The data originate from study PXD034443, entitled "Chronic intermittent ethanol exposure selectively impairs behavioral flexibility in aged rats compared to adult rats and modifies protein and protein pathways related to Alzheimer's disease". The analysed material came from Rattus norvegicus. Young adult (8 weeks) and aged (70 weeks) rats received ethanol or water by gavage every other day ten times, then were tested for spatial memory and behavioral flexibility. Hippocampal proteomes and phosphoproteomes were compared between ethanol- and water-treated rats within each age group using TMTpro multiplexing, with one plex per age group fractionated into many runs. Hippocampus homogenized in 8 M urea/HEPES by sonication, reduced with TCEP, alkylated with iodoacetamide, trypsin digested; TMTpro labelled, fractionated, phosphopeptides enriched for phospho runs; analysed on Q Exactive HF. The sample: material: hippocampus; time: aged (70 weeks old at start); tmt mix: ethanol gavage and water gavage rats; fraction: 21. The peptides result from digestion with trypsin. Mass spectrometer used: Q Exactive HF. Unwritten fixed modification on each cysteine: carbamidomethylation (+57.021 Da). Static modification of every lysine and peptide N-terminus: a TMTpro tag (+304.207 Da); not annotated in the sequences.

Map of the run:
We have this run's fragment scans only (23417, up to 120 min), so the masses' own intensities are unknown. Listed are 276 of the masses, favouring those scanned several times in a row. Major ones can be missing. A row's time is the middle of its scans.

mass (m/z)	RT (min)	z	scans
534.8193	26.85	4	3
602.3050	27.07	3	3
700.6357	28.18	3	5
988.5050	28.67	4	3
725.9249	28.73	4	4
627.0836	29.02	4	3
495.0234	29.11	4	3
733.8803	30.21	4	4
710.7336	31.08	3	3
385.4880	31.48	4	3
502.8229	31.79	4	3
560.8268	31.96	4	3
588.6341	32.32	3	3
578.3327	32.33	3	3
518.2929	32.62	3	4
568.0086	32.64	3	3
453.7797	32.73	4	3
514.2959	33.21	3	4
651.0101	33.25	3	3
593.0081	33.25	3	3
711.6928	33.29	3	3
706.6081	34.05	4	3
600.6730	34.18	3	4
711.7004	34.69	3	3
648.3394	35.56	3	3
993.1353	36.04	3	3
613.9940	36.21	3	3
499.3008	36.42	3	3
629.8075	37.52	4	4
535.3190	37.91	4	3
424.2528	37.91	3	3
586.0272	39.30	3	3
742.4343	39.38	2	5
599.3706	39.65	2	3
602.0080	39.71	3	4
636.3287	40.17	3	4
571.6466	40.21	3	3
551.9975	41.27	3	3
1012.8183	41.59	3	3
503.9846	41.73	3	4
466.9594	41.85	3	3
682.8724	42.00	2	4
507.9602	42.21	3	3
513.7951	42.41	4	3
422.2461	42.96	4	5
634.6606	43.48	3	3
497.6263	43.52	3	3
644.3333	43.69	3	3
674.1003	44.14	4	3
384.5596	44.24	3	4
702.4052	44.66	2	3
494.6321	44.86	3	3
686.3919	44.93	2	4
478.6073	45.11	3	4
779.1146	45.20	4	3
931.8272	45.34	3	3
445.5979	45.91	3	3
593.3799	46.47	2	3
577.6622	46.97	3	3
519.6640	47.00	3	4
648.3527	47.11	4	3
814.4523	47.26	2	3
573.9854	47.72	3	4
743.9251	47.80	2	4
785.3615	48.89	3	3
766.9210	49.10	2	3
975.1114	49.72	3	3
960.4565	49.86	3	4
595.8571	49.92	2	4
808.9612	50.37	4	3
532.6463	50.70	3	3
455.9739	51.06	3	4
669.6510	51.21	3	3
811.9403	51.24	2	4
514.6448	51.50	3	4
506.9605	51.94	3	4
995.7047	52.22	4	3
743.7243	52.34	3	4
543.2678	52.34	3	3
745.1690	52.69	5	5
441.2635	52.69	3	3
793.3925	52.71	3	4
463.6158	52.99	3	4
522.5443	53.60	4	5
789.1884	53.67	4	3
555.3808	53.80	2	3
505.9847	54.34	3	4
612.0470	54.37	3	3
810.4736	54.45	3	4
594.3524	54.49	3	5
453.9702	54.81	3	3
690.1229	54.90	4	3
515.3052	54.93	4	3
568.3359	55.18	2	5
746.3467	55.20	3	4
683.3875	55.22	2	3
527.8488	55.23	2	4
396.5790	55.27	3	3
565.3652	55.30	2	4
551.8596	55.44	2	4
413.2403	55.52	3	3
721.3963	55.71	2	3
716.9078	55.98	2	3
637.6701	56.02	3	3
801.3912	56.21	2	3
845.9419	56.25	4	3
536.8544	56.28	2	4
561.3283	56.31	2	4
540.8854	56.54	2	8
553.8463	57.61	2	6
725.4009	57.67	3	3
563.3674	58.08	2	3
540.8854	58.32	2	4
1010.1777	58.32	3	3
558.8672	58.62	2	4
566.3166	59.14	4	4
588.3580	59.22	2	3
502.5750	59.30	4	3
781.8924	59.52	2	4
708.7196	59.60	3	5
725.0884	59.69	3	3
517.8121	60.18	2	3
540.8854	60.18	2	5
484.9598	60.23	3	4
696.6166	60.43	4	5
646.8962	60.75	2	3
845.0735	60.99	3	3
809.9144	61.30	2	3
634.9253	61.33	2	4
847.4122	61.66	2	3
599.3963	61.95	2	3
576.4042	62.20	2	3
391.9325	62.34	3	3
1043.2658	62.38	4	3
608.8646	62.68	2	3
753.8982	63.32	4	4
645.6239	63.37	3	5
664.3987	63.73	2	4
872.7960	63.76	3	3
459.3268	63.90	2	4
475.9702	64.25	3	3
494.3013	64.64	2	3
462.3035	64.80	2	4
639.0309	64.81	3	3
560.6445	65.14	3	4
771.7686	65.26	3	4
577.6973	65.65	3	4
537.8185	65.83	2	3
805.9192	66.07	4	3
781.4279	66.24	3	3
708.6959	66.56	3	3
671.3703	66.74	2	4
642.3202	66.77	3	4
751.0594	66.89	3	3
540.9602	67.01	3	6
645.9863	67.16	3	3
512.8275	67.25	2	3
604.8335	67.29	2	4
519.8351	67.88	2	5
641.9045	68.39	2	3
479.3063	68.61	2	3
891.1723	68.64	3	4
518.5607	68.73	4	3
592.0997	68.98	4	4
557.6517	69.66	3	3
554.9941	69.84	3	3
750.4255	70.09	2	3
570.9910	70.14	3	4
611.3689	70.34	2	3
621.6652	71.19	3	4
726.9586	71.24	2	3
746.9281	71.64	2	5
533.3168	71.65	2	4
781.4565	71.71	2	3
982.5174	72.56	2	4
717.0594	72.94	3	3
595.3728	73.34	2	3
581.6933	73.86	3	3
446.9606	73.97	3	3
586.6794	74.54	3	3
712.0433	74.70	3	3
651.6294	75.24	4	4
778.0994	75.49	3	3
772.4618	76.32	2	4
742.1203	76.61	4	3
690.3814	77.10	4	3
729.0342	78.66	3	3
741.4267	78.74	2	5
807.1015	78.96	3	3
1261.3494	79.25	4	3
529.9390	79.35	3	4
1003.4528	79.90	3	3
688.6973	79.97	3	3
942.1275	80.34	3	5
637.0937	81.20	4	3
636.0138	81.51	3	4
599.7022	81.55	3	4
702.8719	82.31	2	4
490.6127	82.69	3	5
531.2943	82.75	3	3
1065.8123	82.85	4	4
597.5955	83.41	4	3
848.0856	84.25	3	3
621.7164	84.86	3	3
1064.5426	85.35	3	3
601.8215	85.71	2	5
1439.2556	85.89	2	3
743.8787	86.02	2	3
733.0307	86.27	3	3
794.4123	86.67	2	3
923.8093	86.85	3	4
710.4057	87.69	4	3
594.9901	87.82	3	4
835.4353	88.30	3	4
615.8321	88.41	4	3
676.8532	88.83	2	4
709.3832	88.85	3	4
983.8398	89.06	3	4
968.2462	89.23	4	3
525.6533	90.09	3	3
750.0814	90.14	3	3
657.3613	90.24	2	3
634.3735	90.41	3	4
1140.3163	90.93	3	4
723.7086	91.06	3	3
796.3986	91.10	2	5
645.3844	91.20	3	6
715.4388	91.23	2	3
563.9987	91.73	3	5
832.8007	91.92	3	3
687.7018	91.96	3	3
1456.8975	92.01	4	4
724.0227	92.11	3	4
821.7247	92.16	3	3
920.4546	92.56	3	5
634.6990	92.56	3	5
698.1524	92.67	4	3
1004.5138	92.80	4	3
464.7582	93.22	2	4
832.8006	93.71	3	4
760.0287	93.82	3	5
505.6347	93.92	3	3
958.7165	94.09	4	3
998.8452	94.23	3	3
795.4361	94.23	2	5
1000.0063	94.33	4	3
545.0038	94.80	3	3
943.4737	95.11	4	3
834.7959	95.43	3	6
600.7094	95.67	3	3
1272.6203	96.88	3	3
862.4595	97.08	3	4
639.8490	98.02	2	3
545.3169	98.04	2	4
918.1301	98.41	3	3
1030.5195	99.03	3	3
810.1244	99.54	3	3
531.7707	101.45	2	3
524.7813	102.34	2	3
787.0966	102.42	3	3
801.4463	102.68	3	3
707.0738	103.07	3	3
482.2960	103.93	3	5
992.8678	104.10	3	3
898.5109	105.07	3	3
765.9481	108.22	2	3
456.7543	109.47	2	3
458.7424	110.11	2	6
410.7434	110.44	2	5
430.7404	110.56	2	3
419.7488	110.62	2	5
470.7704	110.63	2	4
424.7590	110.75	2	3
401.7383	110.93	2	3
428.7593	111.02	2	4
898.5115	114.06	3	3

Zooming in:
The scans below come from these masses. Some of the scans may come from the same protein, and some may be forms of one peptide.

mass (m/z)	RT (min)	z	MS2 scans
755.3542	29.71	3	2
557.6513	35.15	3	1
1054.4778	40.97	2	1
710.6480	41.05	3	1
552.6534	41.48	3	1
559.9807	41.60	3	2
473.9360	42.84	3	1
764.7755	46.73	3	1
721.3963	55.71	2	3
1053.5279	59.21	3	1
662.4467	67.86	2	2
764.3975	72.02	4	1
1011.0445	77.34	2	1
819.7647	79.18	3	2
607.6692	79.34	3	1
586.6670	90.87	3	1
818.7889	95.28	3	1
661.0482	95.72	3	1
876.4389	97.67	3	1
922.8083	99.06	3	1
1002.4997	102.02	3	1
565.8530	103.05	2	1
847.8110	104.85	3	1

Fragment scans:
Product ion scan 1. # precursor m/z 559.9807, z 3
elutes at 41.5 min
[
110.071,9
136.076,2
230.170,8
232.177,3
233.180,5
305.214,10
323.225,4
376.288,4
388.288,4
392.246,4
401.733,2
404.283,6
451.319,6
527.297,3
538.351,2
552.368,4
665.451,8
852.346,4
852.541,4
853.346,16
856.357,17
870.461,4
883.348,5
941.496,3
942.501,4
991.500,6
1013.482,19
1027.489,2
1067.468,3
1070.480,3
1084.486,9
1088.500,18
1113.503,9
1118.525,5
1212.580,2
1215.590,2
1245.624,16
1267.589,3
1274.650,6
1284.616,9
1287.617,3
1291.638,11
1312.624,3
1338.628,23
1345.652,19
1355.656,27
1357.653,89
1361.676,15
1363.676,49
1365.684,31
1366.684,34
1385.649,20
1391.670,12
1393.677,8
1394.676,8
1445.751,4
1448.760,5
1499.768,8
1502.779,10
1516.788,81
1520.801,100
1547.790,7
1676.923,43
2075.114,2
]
Assigned peaks: y1 = 451.319; y2 = 552.368; y3 = 665.451; y4^2+ = 401.733; y8 = 1274.650; b1 = 404.283; b6 = 1013.482; a1 = 376.288; cleaved tag = 305.214
Suggested sequence: VSQQEDITK plus a sodium ion in place of a proton (+21.982 Da), site not determined (possible, 40%); none of these (possible, 60%)

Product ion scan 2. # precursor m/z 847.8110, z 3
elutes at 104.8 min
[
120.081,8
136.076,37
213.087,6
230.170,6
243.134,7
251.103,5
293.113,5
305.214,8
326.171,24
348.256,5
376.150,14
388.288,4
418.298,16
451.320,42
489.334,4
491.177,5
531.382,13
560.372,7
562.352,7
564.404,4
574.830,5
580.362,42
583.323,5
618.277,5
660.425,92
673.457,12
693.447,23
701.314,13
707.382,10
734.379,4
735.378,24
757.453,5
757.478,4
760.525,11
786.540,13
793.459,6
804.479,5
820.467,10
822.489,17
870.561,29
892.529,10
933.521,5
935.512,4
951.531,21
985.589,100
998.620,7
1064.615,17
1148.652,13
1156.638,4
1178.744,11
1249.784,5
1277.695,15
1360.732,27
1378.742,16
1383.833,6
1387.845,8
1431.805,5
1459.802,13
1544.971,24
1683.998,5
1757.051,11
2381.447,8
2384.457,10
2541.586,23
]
Assigned peaks: y1 = 451.320; y2 = 580.362; y3 = 693.447; y4 = 822.489; y5 = 951.531; y6 = 1064.615; b1 = 418.298; b2 = 531.382; b3 = 660.425; b4 = 757.478; b5 = 870.561; b6 = 985.589; b7 = 1148.652; b8 = 1277.695; b9 = 1378.742; y2-H2O = 562.352; y4-H2O = 804.479; y5-H2O = 933.521; b9-H2O = 1360.732; b10-H2O = 1459.802; int LE = 243.134; int YE = 293.113; int PLD = 326.171; int PLDYE = 618.277; immonium Y = 136.076; cleaved tag = 305.214
Suggested sequence: LLEPLDYETVIEELEK (confident, 99%)

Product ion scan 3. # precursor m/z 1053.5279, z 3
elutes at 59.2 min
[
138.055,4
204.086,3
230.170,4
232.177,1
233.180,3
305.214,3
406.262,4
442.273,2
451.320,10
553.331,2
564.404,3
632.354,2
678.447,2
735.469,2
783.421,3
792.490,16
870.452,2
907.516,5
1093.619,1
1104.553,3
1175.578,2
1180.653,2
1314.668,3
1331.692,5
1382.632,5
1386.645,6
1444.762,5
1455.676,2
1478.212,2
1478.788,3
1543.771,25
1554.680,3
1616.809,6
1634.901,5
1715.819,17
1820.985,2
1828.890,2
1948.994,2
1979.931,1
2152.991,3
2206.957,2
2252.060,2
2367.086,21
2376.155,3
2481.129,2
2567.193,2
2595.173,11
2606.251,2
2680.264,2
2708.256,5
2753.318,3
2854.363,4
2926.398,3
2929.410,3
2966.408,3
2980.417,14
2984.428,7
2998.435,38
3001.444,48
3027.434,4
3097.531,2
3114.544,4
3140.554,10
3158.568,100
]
Assigned peaks: y1 = 451.320; y2 = 564.404; y3 = 678.447; y4 = 735.469; y5 = 792.490; y20 = 2376.155; y22 = 2606.251; y23 = 2753.318; b1 = 406.262; b2 = 553.331; b4 = 783.421; b5 = 870.452; b7 = 1104.553; b9 = 1331.692; b11 = 1543.771; b13 = 1715.819; b15 = 1979.931; b19 = 2367.086; b21 = 2481.129; b22 = 2595.173; b23 = 2708.256; b9-NH3 = 1314.668; a22 = 2567.193; a23 = 2680.264; precursor = 3158.568; cleaved tag = 305.214
Suggested sequence: TFTESYAARPDGDYTSSVNGGNIK (probable, 90%)

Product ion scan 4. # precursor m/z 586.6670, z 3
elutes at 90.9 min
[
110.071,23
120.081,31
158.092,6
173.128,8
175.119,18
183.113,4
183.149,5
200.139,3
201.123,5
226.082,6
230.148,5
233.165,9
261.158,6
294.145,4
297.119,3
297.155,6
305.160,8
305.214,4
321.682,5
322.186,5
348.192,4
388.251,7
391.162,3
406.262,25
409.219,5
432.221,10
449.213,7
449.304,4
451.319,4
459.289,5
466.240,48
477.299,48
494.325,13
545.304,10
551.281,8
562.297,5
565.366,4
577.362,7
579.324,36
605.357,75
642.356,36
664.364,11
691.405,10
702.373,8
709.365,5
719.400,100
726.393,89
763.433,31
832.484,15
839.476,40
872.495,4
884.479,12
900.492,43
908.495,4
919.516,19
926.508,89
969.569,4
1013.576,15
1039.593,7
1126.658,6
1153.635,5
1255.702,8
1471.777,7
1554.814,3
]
Assigned peaks: y1 = 175.119; y2 = 322.186; y3 = 409.219; y4 = 466.240; y5 = 579.324; y6 = 726.393; y7 = 839.476; y8 = 926.508; y9 = 1039.593; y10 = 1153.635; b1 = 406.262; b2 = 477.299; b3 = 605.357; b4 = 719.400; b5 = 832.484; b6 = 919.516; y1-NH3 = 158.092; y2-NH3 = 305.160; y4-NH3 = 449.213; y5-NH3 = 562.297; y6-NH3 = 709.365; y8-H2O = 908.495; b2-H2O = 459.289; b4-NH3 = 702.373; a2 = 449.304; a3 = 577.362; a4 = 691.405; int LS-CO = 173.128; int LS-H2O = 183.113; int LS = 201.123; int IF-CO = 233.165; int IF = 261.158; int SIF = 348.192; immonium F = 120.081; cleaved tag = 305.214
Suggested sequence: TAQNLSIFLGSFR (confident, 99%)

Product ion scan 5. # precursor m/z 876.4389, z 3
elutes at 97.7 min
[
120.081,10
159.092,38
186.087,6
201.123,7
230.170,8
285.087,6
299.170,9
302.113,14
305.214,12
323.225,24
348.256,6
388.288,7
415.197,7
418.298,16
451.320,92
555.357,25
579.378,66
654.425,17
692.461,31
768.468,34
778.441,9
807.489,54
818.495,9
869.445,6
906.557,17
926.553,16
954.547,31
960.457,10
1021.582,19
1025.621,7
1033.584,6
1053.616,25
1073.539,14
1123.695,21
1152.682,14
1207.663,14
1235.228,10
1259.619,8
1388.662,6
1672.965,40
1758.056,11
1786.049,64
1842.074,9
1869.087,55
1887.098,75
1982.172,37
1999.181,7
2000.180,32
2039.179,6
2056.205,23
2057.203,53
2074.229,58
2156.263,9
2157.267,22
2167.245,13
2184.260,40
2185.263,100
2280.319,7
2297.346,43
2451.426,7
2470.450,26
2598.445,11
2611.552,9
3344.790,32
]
Assigned peaks: y1 = 451.320; y2 = 579.378; b5 = 960.457; b6 = 1073.539; b7 = 1259.619; b8 = 1388.662; immonium F = 120.081; immonium W = 159.092; cleaved tag = 305.214
Suggested sequence: SFFNCLWEVCSQWQK (probable, 90%)

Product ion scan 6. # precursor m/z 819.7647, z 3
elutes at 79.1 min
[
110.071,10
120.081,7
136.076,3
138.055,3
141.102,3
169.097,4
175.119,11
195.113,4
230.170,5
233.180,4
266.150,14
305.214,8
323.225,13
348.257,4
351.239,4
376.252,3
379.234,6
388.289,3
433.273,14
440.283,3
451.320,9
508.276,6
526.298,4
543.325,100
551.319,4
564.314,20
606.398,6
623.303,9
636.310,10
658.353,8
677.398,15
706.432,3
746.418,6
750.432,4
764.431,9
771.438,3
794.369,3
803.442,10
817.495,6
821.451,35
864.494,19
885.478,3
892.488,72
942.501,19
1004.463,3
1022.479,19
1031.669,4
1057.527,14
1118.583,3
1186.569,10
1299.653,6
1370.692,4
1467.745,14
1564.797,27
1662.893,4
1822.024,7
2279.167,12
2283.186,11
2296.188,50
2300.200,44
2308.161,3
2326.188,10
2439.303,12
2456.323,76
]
Assigned peaks: y1 = 175.119; y5 = 543.325; y6 = 658.353; y7 = 771.438; y8 = 885.478; y9 = 942.501; y10 = 1057.527; y11 = 1186.569; y12 = 1299.653; y13 = 1370.692; y14 = 1467.745; y15 = 1564.797; b1 = 433.273; b2 = 564.314; b3 = 677.398; b4 = 764.431; b5 = 821.451; b6 = 892.488; y5-NH3 = 526.298; b4-H2O = 746.418; b5-H2O = 803.442; a6 = 864.494; int AP-CO = 141.102; int AP = 169.097; int PP = 195.113; int APP = 266.150; int PPAL = 379.234; int PPALE = 508.276; int PPALEN(+0.98) = 623.303; cleaved tag = 305.214
Suggested sequence: QMLSGAPPALEN(+0.98)GNIDPGTLR at M+1 (probable, 90%)

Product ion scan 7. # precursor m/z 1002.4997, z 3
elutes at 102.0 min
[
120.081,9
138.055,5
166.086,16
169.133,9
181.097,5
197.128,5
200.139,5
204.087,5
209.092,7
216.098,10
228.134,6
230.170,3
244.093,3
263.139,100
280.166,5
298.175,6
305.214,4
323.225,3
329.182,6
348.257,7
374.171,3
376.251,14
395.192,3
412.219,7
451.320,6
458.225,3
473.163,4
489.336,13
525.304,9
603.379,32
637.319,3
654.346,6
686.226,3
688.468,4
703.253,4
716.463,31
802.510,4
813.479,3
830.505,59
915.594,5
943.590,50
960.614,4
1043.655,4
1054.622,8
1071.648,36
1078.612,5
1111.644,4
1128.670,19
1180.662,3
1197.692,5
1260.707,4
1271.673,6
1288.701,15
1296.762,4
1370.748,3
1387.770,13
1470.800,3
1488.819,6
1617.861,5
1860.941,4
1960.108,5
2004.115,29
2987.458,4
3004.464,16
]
Assigned peaks: y1 = 166.086; y2 = 263.139; b1 = 376.251; b2 = 489.336; b3 = 603.379; b4 = 716.463; b5 = 830.505; b6 = 943.590; b7 = 1071.648; b8 = 1128.670; b9 = 1288.701; b10 = 1387.770; b11 = 1488.819; b12 = 1617.861; b14 = 1860.941; y3-H2O = 374.171; b5-NH3 = 813.479; b7-NH3 = 1054.622; b8-NH3 = 1111.644; b9-NH3 = 1271.673; b10-NH3 = 1370.748; b11-H2O = 1470.800; a1 = 348.257; a4 = 688.468; a5 = 802.510; a6 = 915.594; a7 = 1043.655; a9 = 1260.707; int PV-CO = 169.133; int PV = 197.128; int LN-CO = 200.139; int TN = 216.098; int LN = 228.134; int EN = 244.093; int PVT-H2O = 280.166; int PVT = 298.175; int TNI = 329.182; int PVTN = 412.219; int TNIE = 458.225; int NEND = 473.163; int PVTNI = 525.304; int PVTNIE = 654.346; immonium F = 120.081; cleaved tag = 305.214
Suggested sequence: ALNLNLQGCVTENENDPVTNIEPF (confident, 99%)

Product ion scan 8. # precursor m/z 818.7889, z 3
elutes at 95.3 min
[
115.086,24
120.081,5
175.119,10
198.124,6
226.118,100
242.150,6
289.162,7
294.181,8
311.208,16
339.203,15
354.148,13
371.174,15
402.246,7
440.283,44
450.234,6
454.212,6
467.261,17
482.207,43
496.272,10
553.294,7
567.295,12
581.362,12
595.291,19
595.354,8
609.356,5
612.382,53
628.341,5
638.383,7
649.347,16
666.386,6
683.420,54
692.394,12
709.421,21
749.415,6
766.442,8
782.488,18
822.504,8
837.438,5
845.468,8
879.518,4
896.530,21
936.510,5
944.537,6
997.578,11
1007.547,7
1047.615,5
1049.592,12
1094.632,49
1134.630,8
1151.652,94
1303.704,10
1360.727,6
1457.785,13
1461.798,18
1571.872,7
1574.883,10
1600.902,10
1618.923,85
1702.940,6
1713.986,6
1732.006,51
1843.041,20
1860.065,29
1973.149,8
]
Assigned peaks: y1 = 175.119; y2 = 289.162; y3 = 402.246; y5 = 612.382; y6 = 683.420; y7 = 782.488; y8 = 896.530; y9 = 997.578; y10 = 1094.632; y11 = 1151.652; b8 = 1303.704; b9 = 1360.727; b10 = 1457.785; y5-NH3 = 595.354; y11-NH3 = 1134.630; y12-NH3^2+ = 649.347; int LPQ = 339.203; int PQIQ(-17.03) = 450.234
Suggested sequence: CLPQIQ(-17.03)LYGPTNVAPIINR (possible, 40%); CLPQ(-17.03)IQLYGPTNVAPIINR (unlikely, 30%); none of these (unlikely, 30%)
Same sequence; the site is what is uncertain.

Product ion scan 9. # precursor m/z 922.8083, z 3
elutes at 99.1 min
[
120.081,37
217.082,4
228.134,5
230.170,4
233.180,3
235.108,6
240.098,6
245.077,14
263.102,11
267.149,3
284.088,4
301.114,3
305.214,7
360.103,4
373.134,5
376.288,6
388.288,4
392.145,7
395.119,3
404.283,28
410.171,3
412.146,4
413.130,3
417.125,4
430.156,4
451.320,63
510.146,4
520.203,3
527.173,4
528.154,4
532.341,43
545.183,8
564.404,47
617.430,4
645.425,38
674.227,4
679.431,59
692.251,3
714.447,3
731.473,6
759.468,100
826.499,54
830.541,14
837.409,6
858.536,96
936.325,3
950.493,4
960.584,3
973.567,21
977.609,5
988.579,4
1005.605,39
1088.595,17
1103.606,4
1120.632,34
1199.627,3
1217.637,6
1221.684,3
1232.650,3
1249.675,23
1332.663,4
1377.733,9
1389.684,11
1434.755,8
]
Assigned peaks: y1 = 451.320; y2 = 564.404; y3 = 679.431; y4 = 826.499; y5 = 973.567; y6 = 1088.595; y7 = 1217.637; y8 = 1332.663; y9 = 1389.684; b1 = 404.283; b2 = 532.341; b3 = 645.425; b4 = 759.468; b5 = 858.536; b6 = 1005.605; b7 = 1120.632; b8 = 1249.675; b9 = 1377.733; b10 = 1434.755; y7-H2O = 1199.627; b6-NH3 = 988.579; b7-NH3 = 1103.606; b8-NH3 = 1232.650; a1 = 376.288; a3 = 617.430; a4 = 731.473; a5 = 830.541; a6 = 977.609; a8 = 1221.684; int DE-CO = 217.082; int LN = 228.134; int FD-CO = 235.108; int DE = 245.077; int FD = 263.102; int QGD = 301.114; int DED = 360.103; int DEQ = 373.134; int FDE = 392.145; int DFF = 410.171; int GDED = 417.125; int DEQG = 430.156; int FDEQ = 520.203; immonium F = 120.081; cleaved tag = 305.214
Suggested sequence: VQLNVFDEQGDEDFFDLK (confident, 99%)

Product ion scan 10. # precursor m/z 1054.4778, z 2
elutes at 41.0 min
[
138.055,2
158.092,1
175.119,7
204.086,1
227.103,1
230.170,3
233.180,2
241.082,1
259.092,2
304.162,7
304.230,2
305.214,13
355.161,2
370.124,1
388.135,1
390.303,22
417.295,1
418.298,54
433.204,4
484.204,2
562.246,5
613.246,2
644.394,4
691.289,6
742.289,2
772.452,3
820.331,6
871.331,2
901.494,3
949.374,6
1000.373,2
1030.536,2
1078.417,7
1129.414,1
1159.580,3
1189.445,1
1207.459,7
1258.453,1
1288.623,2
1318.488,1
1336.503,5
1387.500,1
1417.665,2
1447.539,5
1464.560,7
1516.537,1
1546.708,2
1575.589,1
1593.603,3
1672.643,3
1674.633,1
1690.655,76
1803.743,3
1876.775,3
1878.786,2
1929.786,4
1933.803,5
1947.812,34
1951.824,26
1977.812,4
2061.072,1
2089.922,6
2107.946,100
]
Assigned peaks: y1 = 175.119; y2 = 304.162; y3 = 433.204; y4 = 562.246; y5 = 691.289; y6 = 820.331; y7 = 949.374; y8 = 1078.417; y9 = 1207.459; y10 = 1336.503; y11 = 1464.560; y12 = 1593.603; y13 = 1690.655; b1 = 418.298; b3 = 644.394; b4 = 772.452; b5 = 901.494; b6 = 1030.536; b7 = 1159.580; b8 = 1288.623; b9 = 1417.665; b10 = 1546.708; y1-NH3 = 158.092; y9-H2O = 1189.445; y10-H2O = 1318.488; y11-NH3 = 1447.539; y12-H2O = 1575.589; y13-H2O = 1672.643; a1 = 390.303; precursor = 2107.946; int PE = 227.103; int EE-H2O = 241.082; int EE = 259.092; int PEQ = 355.161; int EEE-H2O = 370.124; int EEE = 388.135; int PEQE = 484.204; int PEQEE = 613.246; int PEQEEE = 742.289; cleaved tag = 305.214
Suggested sequence: LPEQEEEEEEEEER (confident, 99%)

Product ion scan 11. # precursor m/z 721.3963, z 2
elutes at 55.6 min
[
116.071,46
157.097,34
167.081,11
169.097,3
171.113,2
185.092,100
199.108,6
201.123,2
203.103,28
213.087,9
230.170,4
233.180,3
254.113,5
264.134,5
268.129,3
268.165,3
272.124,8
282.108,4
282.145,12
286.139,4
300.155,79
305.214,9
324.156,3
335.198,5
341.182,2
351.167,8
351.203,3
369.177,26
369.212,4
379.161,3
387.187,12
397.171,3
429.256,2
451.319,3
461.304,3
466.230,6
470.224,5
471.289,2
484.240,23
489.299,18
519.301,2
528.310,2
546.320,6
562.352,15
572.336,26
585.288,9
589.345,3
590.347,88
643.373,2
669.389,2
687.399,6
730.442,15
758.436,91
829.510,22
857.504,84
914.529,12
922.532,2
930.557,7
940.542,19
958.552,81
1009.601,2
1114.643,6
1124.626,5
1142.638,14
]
Assigned peaks: y1 = 116.071; y2 = 203.103; y3 = 300.155; y4 = 387.187; y5 = 484.240; y6 = 585.288; b2 = 489.299; b3 = 590.347; b4 = 687.399; b5 = 758.436; b6 = 857.504; b7 = 958.552; b9 = 1142.638; y2-H2O = 185.092; y3-H2O = 282.145; y4-H2O = 369.177; y5-H2O = 466.230; b2-H2O = 471.289; b3-H2O = 572.336; b4-H2O = 669.389; b7-H2O = 940.542; b9-H2O = 1124.626; a2 = 461.304; a3 = 562.352; a5 = 730.442; a6 = 829.510; a7 = 930.557; a9 = 1114.643; int PA = 169.097; int AV = 171.113; int TP = 199.108; int VT = 201.123; int SPS-H2O = 254.113; int STP-H2O = 268.129; int PAV = 268.165; int SPS = 272.124; int STP = 286.139; int TPAV = 369.212; cleaved tag = 305.214
Suggested sequence: PSTPAVTPSPSP (confident, 99%)

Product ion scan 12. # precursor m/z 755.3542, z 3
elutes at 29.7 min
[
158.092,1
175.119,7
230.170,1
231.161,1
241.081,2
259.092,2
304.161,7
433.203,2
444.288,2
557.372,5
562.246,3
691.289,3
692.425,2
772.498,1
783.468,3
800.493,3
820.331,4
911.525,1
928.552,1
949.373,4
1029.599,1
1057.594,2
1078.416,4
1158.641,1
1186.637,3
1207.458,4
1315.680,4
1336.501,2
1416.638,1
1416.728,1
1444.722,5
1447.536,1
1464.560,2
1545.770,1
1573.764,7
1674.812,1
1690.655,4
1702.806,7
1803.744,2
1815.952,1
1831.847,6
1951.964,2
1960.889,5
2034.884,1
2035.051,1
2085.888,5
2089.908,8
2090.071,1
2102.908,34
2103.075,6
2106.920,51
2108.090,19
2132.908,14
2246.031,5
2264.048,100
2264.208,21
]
Compared with scan 10, the neutral mass is about 156.10 Da heavier. Recurring here: that scan's y5, y6, y7, y8, y9, y10, y11 and y13. Shifted by that mass: scan 10's b3 to 800.493 (b4 here), b4 to 928.552 (b5 here), b5 to 1057.594 (b6 here), b6 to 1186.637 (b7 here), b7 to 1315.680 (b8 here).
Assigned peaks: y1 = 175.119; y2 = 304.161; y3 = 433.203; y4 = 562.246; y5 = 691.289; y6 = 820.331; y7 = 949.373; y8 = 1078.416; y9 = 1207.458; y10 = 1336.501; y11 = 1464.560; y13 = 1690.655; y14 = 1803.744; b1^2+ = 231.161; b4 = 800.493; b5 = 928.552; b6 = 1057.594; b7 = 1186.637; b8 = 1315.680; b9 = 1444.722; b10 = 1573.764; b11 = 1702.806; b12 = 1831.847; b13 = 1960.889; y1-NH3 = 158.092; y11-NH3 = 1447.536; b2-NH3 = 557.372; b4-NH3 = 783.468; b5-NH3 = 911.525; a4 = 772.498; a6 = 1029.599; a7 = 1158.641; a9 = 1416.728; a10 = 1545.770; a11 = 1674.812; precursor = 2264.048
Suggested sequence: RLPEQEEEEEEEEER (confident, 99%)

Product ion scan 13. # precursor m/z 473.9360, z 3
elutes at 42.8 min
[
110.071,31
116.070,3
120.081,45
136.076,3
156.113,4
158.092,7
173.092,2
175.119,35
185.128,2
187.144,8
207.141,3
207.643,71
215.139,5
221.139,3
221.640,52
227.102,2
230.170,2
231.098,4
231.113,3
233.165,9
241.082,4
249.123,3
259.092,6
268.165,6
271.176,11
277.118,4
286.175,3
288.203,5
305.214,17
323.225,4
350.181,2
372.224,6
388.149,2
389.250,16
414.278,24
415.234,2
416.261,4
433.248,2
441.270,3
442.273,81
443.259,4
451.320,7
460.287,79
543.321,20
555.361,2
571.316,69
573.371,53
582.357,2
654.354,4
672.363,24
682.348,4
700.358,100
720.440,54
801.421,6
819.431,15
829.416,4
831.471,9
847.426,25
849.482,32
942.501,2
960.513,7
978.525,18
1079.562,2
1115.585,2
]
Assigned peaks: y1 = 175.119; y2 = 288.203; y3 = 389.250; y4 = 460.287; y5 = 573.371; y6 = 720.440; y7 = 849.482; y8 = 978.525; b1 = 442.273; b1^2+ = 221.640; b2 = 571.316; b3 = 700.358; b4 = 847.426; b5 = 960.513; y1-NH3 = 158.092; y2-NH3 = 271.176; y3-NH3 = 372.224; y4-NH3 = 443.259; y5-H2O = 555.361; y7-H2O = 831.471; b3-H2O = 682.348; b4-H2O = 829.416; b5-H2O = 942.501; a1 = 414.278; a2 = 543.321; a3 = 672.363; a4 = 819.431; int AT = 173.092; int IA = 185.128; int TI-CO = 187.144; int TI = 215.139; int EE-CO = 231.098; int EE-H2O = 241.082; int EF-CO = 249.123; int EE = 259.092; int IAT-H2O = 268.165; int EF = 277.118; int IAT = 286.175; immonium H = 110.071; immonium F = 120.081; cleaved tag = 305.214
Suggested sequence: HEEFIATIR (confident, 99%)

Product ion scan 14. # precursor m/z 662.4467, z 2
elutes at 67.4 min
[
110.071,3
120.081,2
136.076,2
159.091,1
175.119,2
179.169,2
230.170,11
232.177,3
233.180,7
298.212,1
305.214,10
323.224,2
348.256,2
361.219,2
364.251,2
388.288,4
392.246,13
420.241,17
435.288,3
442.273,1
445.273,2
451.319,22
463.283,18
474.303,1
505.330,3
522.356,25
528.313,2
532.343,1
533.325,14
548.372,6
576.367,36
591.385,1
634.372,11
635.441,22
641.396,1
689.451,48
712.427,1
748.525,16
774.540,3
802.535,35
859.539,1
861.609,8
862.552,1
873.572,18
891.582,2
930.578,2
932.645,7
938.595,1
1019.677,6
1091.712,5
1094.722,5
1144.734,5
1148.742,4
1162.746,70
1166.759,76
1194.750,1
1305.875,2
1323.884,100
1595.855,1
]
Assigned peaks: y1 = 451.319; y2 = 522.356; y3 = 635.441; y4 = 748.525; y5 = 861.609; y6 = 932.645; b1 = 392.246; b2 = 463.283; b3 = 576.367; b4 = 689.451; b5 = 802.535; b6 = 873.572; y2-NH3 = 505.330; b2-H2O = 445.273; a1 = 364.251; a2 = 435.288; a3 = 548.372; a5 = 774.540; precursor = 1323.884; int ALL = 298.212; cleaved tag = 305.214
Suggested sequence: SALLLAK (confident, 99%)

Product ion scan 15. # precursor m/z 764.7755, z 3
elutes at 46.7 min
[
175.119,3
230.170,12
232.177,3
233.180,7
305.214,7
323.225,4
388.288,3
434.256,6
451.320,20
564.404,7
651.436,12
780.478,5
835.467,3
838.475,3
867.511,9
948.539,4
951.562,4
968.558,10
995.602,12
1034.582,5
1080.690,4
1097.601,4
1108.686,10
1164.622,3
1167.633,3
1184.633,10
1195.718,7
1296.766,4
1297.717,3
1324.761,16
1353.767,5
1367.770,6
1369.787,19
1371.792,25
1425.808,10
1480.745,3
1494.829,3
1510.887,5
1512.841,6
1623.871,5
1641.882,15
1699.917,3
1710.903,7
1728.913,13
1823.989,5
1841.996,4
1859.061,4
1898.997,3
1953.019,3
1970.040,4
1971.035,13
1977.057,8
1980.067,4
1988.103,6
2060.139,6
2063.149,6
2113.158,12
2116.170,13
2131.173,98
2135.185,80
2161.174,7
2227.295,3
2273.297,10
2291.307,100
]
Assigned peaks: y1 = 451.320; y2 = 564.404; y3 = 651.436; y4 = 780.478; y5 = 867.511; y6 = 968.558; y7 = 1097.601; y8 = 1184.633; y9 = 1297.717; y11 = 1859.061; b1 = 434.256; b3 = 995.602; b4 = 1108.686; b5 = 1195.718; b6 = 1324.761; b7 = 1425.808; b8 = 1512.841; b9 = 1641.882; b10 = 1728.913; b11 = 1841.996; b8-H2O = 1494.829; b9-H2O = 1623.871; b10-H2O = 1710.903; b11-H2O = 1823.989; a4 = 1080.690; a6 = 1296.766; cleaved tag = 305.214
Suggested sequence: EKEISETSESLK (confident, 99%)

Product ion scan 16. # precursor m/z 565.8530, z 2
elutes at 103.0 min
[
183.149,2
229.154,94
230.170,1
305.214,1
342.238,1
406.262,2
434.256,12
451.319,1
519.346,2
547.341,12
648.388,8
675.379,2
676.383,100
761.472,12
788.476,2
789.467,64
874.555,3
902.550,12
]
Assigned peaks: y2 = 229.154; y3 = 342.238; b1 = 434.256; b2 = 547.341; b3 = 676.383; b4 = 789.467; b5 = 902.550; a1 = 406.262; a2 = 519.346; a3 = 648.388; a4 = 761.472; a5 = 874.555; cleaved tag = 305.214
Suggested sequence: ELEIIPL (confident, 98%)

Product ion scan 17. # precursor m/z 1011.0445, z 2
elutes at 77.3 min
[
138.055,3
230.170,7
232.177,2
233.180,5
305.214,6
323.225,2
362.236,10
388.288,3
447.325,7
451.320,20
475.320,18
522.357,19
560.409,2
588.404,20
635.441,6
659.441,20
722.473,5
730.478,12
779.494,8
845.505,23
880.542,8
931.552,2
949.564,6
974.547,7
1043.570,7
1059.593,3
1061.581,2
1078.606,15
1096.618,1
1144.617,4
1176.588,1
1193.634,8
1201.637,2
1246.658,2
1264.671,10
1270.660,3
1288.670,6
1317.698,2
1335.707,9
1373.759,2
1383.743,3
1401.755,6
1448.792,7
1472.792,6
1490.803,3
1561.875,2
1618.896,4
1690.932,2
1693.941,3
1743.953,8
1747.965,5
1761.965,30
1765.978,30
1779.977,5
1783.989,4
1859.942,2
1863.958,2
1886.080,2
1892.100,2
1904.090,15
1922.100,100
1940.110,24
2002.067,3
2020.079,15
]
Assigned peaks: no ion series assigned
Suggested sequence: unassigned

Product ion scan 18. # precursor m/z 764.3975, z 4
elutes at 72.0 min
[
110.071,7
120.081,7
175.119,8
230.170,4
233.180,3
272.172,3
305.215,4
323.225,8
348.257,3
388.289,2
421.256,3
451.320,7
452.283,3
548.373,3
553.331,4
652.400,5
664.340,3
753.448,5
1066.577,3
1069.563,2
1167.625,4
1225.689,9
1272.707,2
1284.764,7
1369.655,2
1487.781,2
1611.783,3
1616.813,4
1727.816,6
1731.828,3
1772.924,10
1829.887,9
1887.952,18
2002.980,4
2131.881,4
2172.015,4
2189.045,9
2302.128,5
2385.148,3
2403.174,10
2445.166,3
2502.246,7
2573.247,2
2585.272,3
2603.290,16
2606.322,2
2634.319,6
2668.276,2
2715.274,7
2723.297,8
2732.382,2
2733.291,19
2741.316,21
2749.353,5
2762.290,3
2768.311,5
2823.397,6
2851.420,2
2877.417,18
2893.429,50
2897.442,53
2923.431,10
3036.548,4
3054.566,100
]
Assigned peaks: y1 = 175.119; y3 = 421.256; y5 = 664.340; y7 = 1225.689; y9 = 1487.781; y10 = 1616.813; y11 = 1772.924; y12 = 1887.952; y13 = 2002.980; y15 = 2189.045; y16 = 2302.128; y17 = 2403.174; y18 = 2502.246; y19 = 2603.290; b1 = 452.283; b2 = 553.331; b3 = 652.400; b4 = 753.448; b8 = 1167.625; b13 = 1829.887; b17 = 2634.319; y15-NH3 = 2172.015; y17-H2O = 2385.148; y19-H2O = 2585.272; a17 = 2606.322; precursor = 3054.566; immonium F = 120.081; cleaved tag = 305.215
Suggested sequence: FTVTIGEDDREFDKENEVFR (confident, 99%)

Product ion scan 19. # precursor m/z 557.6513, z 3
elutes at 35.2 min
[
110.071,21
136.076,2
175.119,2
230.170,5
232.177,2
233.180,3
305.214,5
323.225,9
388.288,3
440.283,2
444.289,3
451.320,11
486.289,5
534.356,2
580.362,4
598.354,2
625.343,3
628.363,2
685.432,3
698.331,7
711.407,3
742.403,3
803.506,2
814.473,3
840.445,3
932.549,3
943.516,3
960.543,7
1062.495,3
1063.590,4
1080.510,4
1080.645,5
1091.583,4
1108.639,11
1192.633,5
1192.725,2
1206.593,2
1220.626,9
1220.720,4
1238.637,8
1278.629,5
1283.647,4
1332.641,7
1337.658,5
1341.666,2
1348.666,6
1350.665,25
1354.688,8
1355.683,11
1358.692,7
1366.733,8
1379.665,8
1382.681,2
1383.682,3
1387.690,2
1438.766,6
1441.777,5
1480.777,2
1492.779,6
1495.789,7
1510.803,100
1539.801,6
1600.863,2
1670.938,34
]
Assigned peaks: y1 = 451.320; y2 = 580.362; y3 = 711.407; y4 = 840.445; b5 = 960.543; b6 = 1091.583; b7 = 1220.626; y6-NH3 = 1080.510; b3-NH3 = 685.432; b4-NH3 = 814.473; b5-NH3 = 943.516; a5 = 932.549; a6 = 1063.590; a7 = 1192.633; precursor = 1670.938; cleaved tag = 305.214
Suggested sequence: RIQEEMEK (probable, 90%)

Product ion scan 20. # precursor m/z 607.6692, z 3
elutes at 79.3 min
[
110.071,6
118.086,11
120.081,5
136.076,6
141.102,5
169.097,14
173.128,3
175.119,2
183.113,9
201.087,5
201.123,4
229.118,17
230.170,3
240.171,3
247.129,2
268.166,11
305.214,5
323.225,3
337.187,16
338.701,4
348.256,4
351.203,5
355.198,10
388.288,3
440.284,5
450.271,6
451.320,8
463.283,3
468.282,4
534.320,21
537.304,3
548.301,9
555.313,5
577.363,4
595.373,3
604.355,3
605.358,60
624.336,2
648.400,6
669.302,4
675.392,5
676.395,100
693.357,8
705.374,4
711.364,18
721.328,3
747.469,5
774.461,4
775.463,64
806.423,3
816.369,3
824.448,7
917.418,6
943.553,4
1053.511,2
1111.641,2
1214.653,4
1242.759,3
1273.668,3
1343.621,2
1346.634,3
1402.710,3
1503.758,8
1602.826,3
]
Assigned peaks: y1 = 118.086; y2 = 247.129; b2 = 463.283; b3 = 534.320; b4 = 605.358; b5 = 676.395; b6 = 775.463; b8 = 943.553; y2-H2O = 229.118; b10-H2O = 1111.641; a4 = 577.363; a5 = 648.400; a6 = 747.469; int PA-CO = 141.102; int PA = 169.097; int SI-CO = 173.128; int SI-H2O = 183.113; int AE = 201.087; int SI = 201.123; int AVP = 268.166; int PAVS = 355.198; int PAVSI = 468.282; int PAVSIS = 555.313; cleaved tag = 305.214
Suggested sequence: GTAAAVPAVSISSSAEV (confident, 99%)

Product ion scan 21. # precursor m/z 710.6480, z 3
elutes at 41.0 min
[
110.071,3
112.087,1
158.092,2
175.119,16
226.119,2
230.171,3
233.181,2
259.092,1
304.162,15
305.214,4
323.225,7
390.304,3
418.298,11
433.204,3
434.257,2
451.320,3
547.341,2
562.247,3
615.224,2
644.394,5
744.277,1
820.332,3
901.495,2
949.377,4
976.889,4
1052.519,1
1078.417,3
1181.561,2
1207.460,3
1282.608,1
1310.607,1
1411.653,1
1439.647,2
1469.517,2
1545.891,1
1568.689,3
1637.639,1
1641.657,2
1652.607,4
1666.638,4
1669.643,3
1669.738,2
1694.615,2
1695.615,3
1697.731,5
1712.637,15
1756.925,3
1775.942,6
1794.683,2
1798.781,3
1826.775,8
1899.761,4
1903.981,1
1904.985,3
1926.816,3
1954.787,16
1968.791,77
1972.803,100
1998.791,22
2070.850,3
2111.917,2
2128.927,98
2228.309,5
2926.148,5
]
Against scan 10, this peptide measures about 21.98 Da heavier. Recurring here: scan 10's b5, y1, y2, y3, y4, y6, y7 and y8. Moved by the same mass: that scan's b6 to 1052.519, b7 to 1181.561, b8 to 1310.607, b9 to 1439.647, b10 to 1568.689.
Assigned peaks: y1 = 175.119; y2 = 304.162; y3 = 433.204; y4 = 562.247; y6 = 820.332; y7 = 949.377; y8 = 1078.417; y9^2+ = 615.224; y13 = 1712.637; b1 = 418.298; b3 = 644.394; b5 = 901.495; b6 = 1052.519; b7 = 1181.561; b8 = 1310.607; b9 = 1439.647; b10 = 1568.689; b11 = 1697.731; b12 = 1826.775; y1-NH3 = 158.092; y11-NH3 = 1469.517; y13-H2O = 1694.615; y13-NH3 = 1695.615; a1 = 390.304; a8 = 1282.608; a9 = 1411.653; a11 = 1669.738; a12 = 1798.781; immonium R-NH3 = 112.087; cleaved tag = 305.214
Suggested sequence: LPEQEEEEEEEEER with a sodium ion in place of a proton (+21.982 Da); the site is not settled (probable, 90%)

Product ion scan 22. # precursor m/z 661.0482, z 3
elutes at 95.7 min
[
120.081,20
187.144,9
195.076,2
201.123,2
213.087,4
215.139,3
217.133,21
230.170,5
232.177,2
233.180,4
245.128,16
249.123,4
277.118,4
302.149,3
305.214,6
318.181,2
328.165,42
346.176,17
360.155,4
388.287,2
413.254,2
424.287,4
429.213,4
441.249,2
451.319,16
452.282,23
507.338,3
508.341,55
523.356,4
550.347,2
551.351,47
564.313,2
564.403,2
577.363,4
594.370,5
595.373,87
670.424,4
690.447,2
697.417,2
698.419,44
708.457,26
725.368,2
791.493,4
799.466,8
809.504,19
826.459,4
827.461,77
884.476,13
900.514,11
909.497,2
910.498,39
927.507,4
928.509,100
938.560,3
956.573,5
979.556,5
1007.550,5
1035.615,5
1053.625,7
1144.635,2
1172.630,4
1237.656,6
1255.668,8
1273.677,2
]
Assigned peaks: y1 = 451.319; y2 = 508.341; y3 = 595.373; y4 = 708.457; y5 = 809.504; y6 = 956.573; y7 = 1053.625; b1 = 452.282; b2 = 551.351; b3 = 698.419; b4 = 827.461; b5 = 928.509; b7 = 1172.630; b8 = 1273.677; y3-H2O = 577.363; y4-H2O = 690.447; y5-H2O = 791.493; y6-H2O = 938.560; y7-H2O = 1035.615; b5-H2O = 910.498; b6-H2O = 1007.550; b8-H2O = 1255.668; a1 = 424.287; a2 = 523.356; a3 = 670.424; a4 = 799.466; a5 = 900.514; a7 = 1144.635; int TL-CO = 187.144; int LS = 201.123; int TL = 215.139; int PF-CO = 217.133; int PF = 245.128; int FT = 249.123; int FE = 277.118; int TPF-H2O = 328.165; int TPF = 346.176; immonium F = 120.081; cleaved tag = 305.214
Suggested sequence: FVFETPFTLSGK (confident, 99%)

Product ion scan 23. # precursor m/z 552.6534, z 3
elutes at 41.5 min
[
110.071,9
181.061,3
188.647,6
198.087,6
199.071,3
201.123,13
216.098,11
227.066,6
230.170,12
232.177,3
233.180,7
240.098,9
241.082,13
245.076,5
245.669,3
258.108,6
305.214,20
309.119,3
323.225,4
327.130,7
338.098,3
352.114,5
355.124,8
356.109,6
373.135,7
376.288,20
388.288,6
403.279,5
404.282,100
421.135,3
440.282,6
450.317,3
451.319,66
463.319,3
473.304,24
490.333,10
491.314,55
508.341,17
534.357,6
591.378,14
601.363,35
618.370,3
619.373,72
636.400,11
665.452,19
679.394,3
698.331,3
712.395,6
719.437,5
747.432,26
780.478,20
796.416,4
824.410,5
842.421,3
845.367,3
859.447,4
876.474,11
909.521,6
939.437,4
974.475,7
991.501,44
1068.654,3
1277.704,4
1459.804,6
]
Assigned peaks: y1 = 451.319; y3 = 665.452; y4 = 780.478; y5 = 909.521; b1 = 404.282; b2 = 491.314; b3 = 619.373; b4 = 747.432; b5 = 876.474; b6 = 991.501; y2-H2O = 534.357; b2-H2O = 473.304; b3-H2O = 601.363; b5-NH3 = 859.447; b6-NH3 = 974.475; a1 = 376.288; a2 = 463.319; a3 = 591.378; a4 = 719.437; int SQ-H2O = 198.087; int SQ = 216.098; int ED-H2O = 227.066; int QE-H2O = 240.098; int ED = 245.076; int QE = 258.108; int QED-H2O = 355.124; int QED = 373.135; cleaved tag = 305.214
Suggested sequence: VSQQEDITK (confident, 99%)

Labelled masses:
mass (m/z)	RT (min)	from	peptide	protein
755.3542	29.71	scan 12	RLPEQEEEEEEEEER	Ppm1f
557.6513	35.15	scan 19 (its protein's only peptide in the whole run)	RIQEEMEK	Myo6 (rests on one peptide)
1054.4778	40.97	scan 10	LPEQEEEEEEEEER	Ppm1f
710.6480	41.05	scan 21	LPEQEEEEEEEEER with a sodium ion in place of a proton (+21.982 Da); the site is not settled	Ppm1f
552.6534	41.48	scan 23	VSQQEDITK	Impa1
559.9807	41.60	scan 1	VSQQEDITK + a sodium ion in place of a proton (+21.982 Da) (site open) (only a guess)	Impa1, if the peptide is right
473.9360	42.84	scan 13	HEEFIATIR	Zc2hc1a
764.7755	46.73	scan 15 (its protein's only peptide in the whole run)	EKEISETSESLK	Plekha3 (rests on one peptide)
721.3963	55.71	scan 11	PSTPAVTPSPSP	Cpne6
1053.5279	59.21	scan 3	TFTESYAARPDGDYTSSVNGGNIK	Zc2hc1a
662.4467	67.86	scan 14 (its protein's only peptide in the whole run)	SALLLAK	Sema4d (rests on one peptide)
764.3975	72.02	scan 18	FTVTIGEDDREFDKENEVFR	Zc3h18
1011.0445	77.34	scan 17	not assigned	-
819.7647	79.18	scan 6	QMLSGAPPALEN(+0.98)GNIDPGTLR at M+1	Dock10
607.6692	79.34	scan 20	GTAAAVPAVSISSSAEV	Dock10
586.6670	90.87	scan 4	TAQNLSIFLGSFR	Diaph1
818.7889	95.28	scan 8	CLPQIQ(-17.03)LYGPTNVAPIINR (only a guess)	Cpne6, if the peptide is right
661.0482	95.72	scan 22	FVFETPFTLSGK	Dock10
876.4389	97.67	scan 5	SFFNCLWEVCSQWQK	Ppm1f
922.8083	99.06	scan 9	VQLNVFDEQGDEDFFDLK	Diaph1
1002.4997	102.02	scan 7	ALNLNLQGCVTENENDPVTNIEPF	Dock10
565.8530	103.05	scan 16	ELEIIPL	Impa1
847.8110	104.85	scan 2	LLEPLDYETVIEELEK	Dock10

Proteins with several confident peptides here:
- Scans 2, 6, 7, 20 and 22: 5 peptides of Dedicator of cytokinesis 10 (Dock10, A0A8I6ADN8). These scans cover residues 59-74, 412-435, 465-485, 1989-2000 and 2184-2200 of its 2200 residues.
- Scans 3 and 13: 2 peptides of Zinc finger C2HC domain-containing protein 1A (Zc2hc1a, A0A8I6AU51). These scans cover residues 146-154 and 324-347 of its 386 residues.
- Scans 4 and 9: 2 peptides of Protein diaphanous homolog 1 (Diaph1, F1M775). These scans cover residues 360-377 and 849-861 of its 1265 residues.
- Scans 5, 10, 12 and 21: 3 peptides of Protein phosphatase 1F (Ppm1f, Q9WVR7). These scans cover residues 96-110 and 124-138 of its 450 residues.
- Scans 16 and 23: 2 peptides of Inositol monophosphatase 1 (Impa1, P97697). These scans cover residues 148-156 and 265-271 of its 277 residues. Scan 1 may belong here too.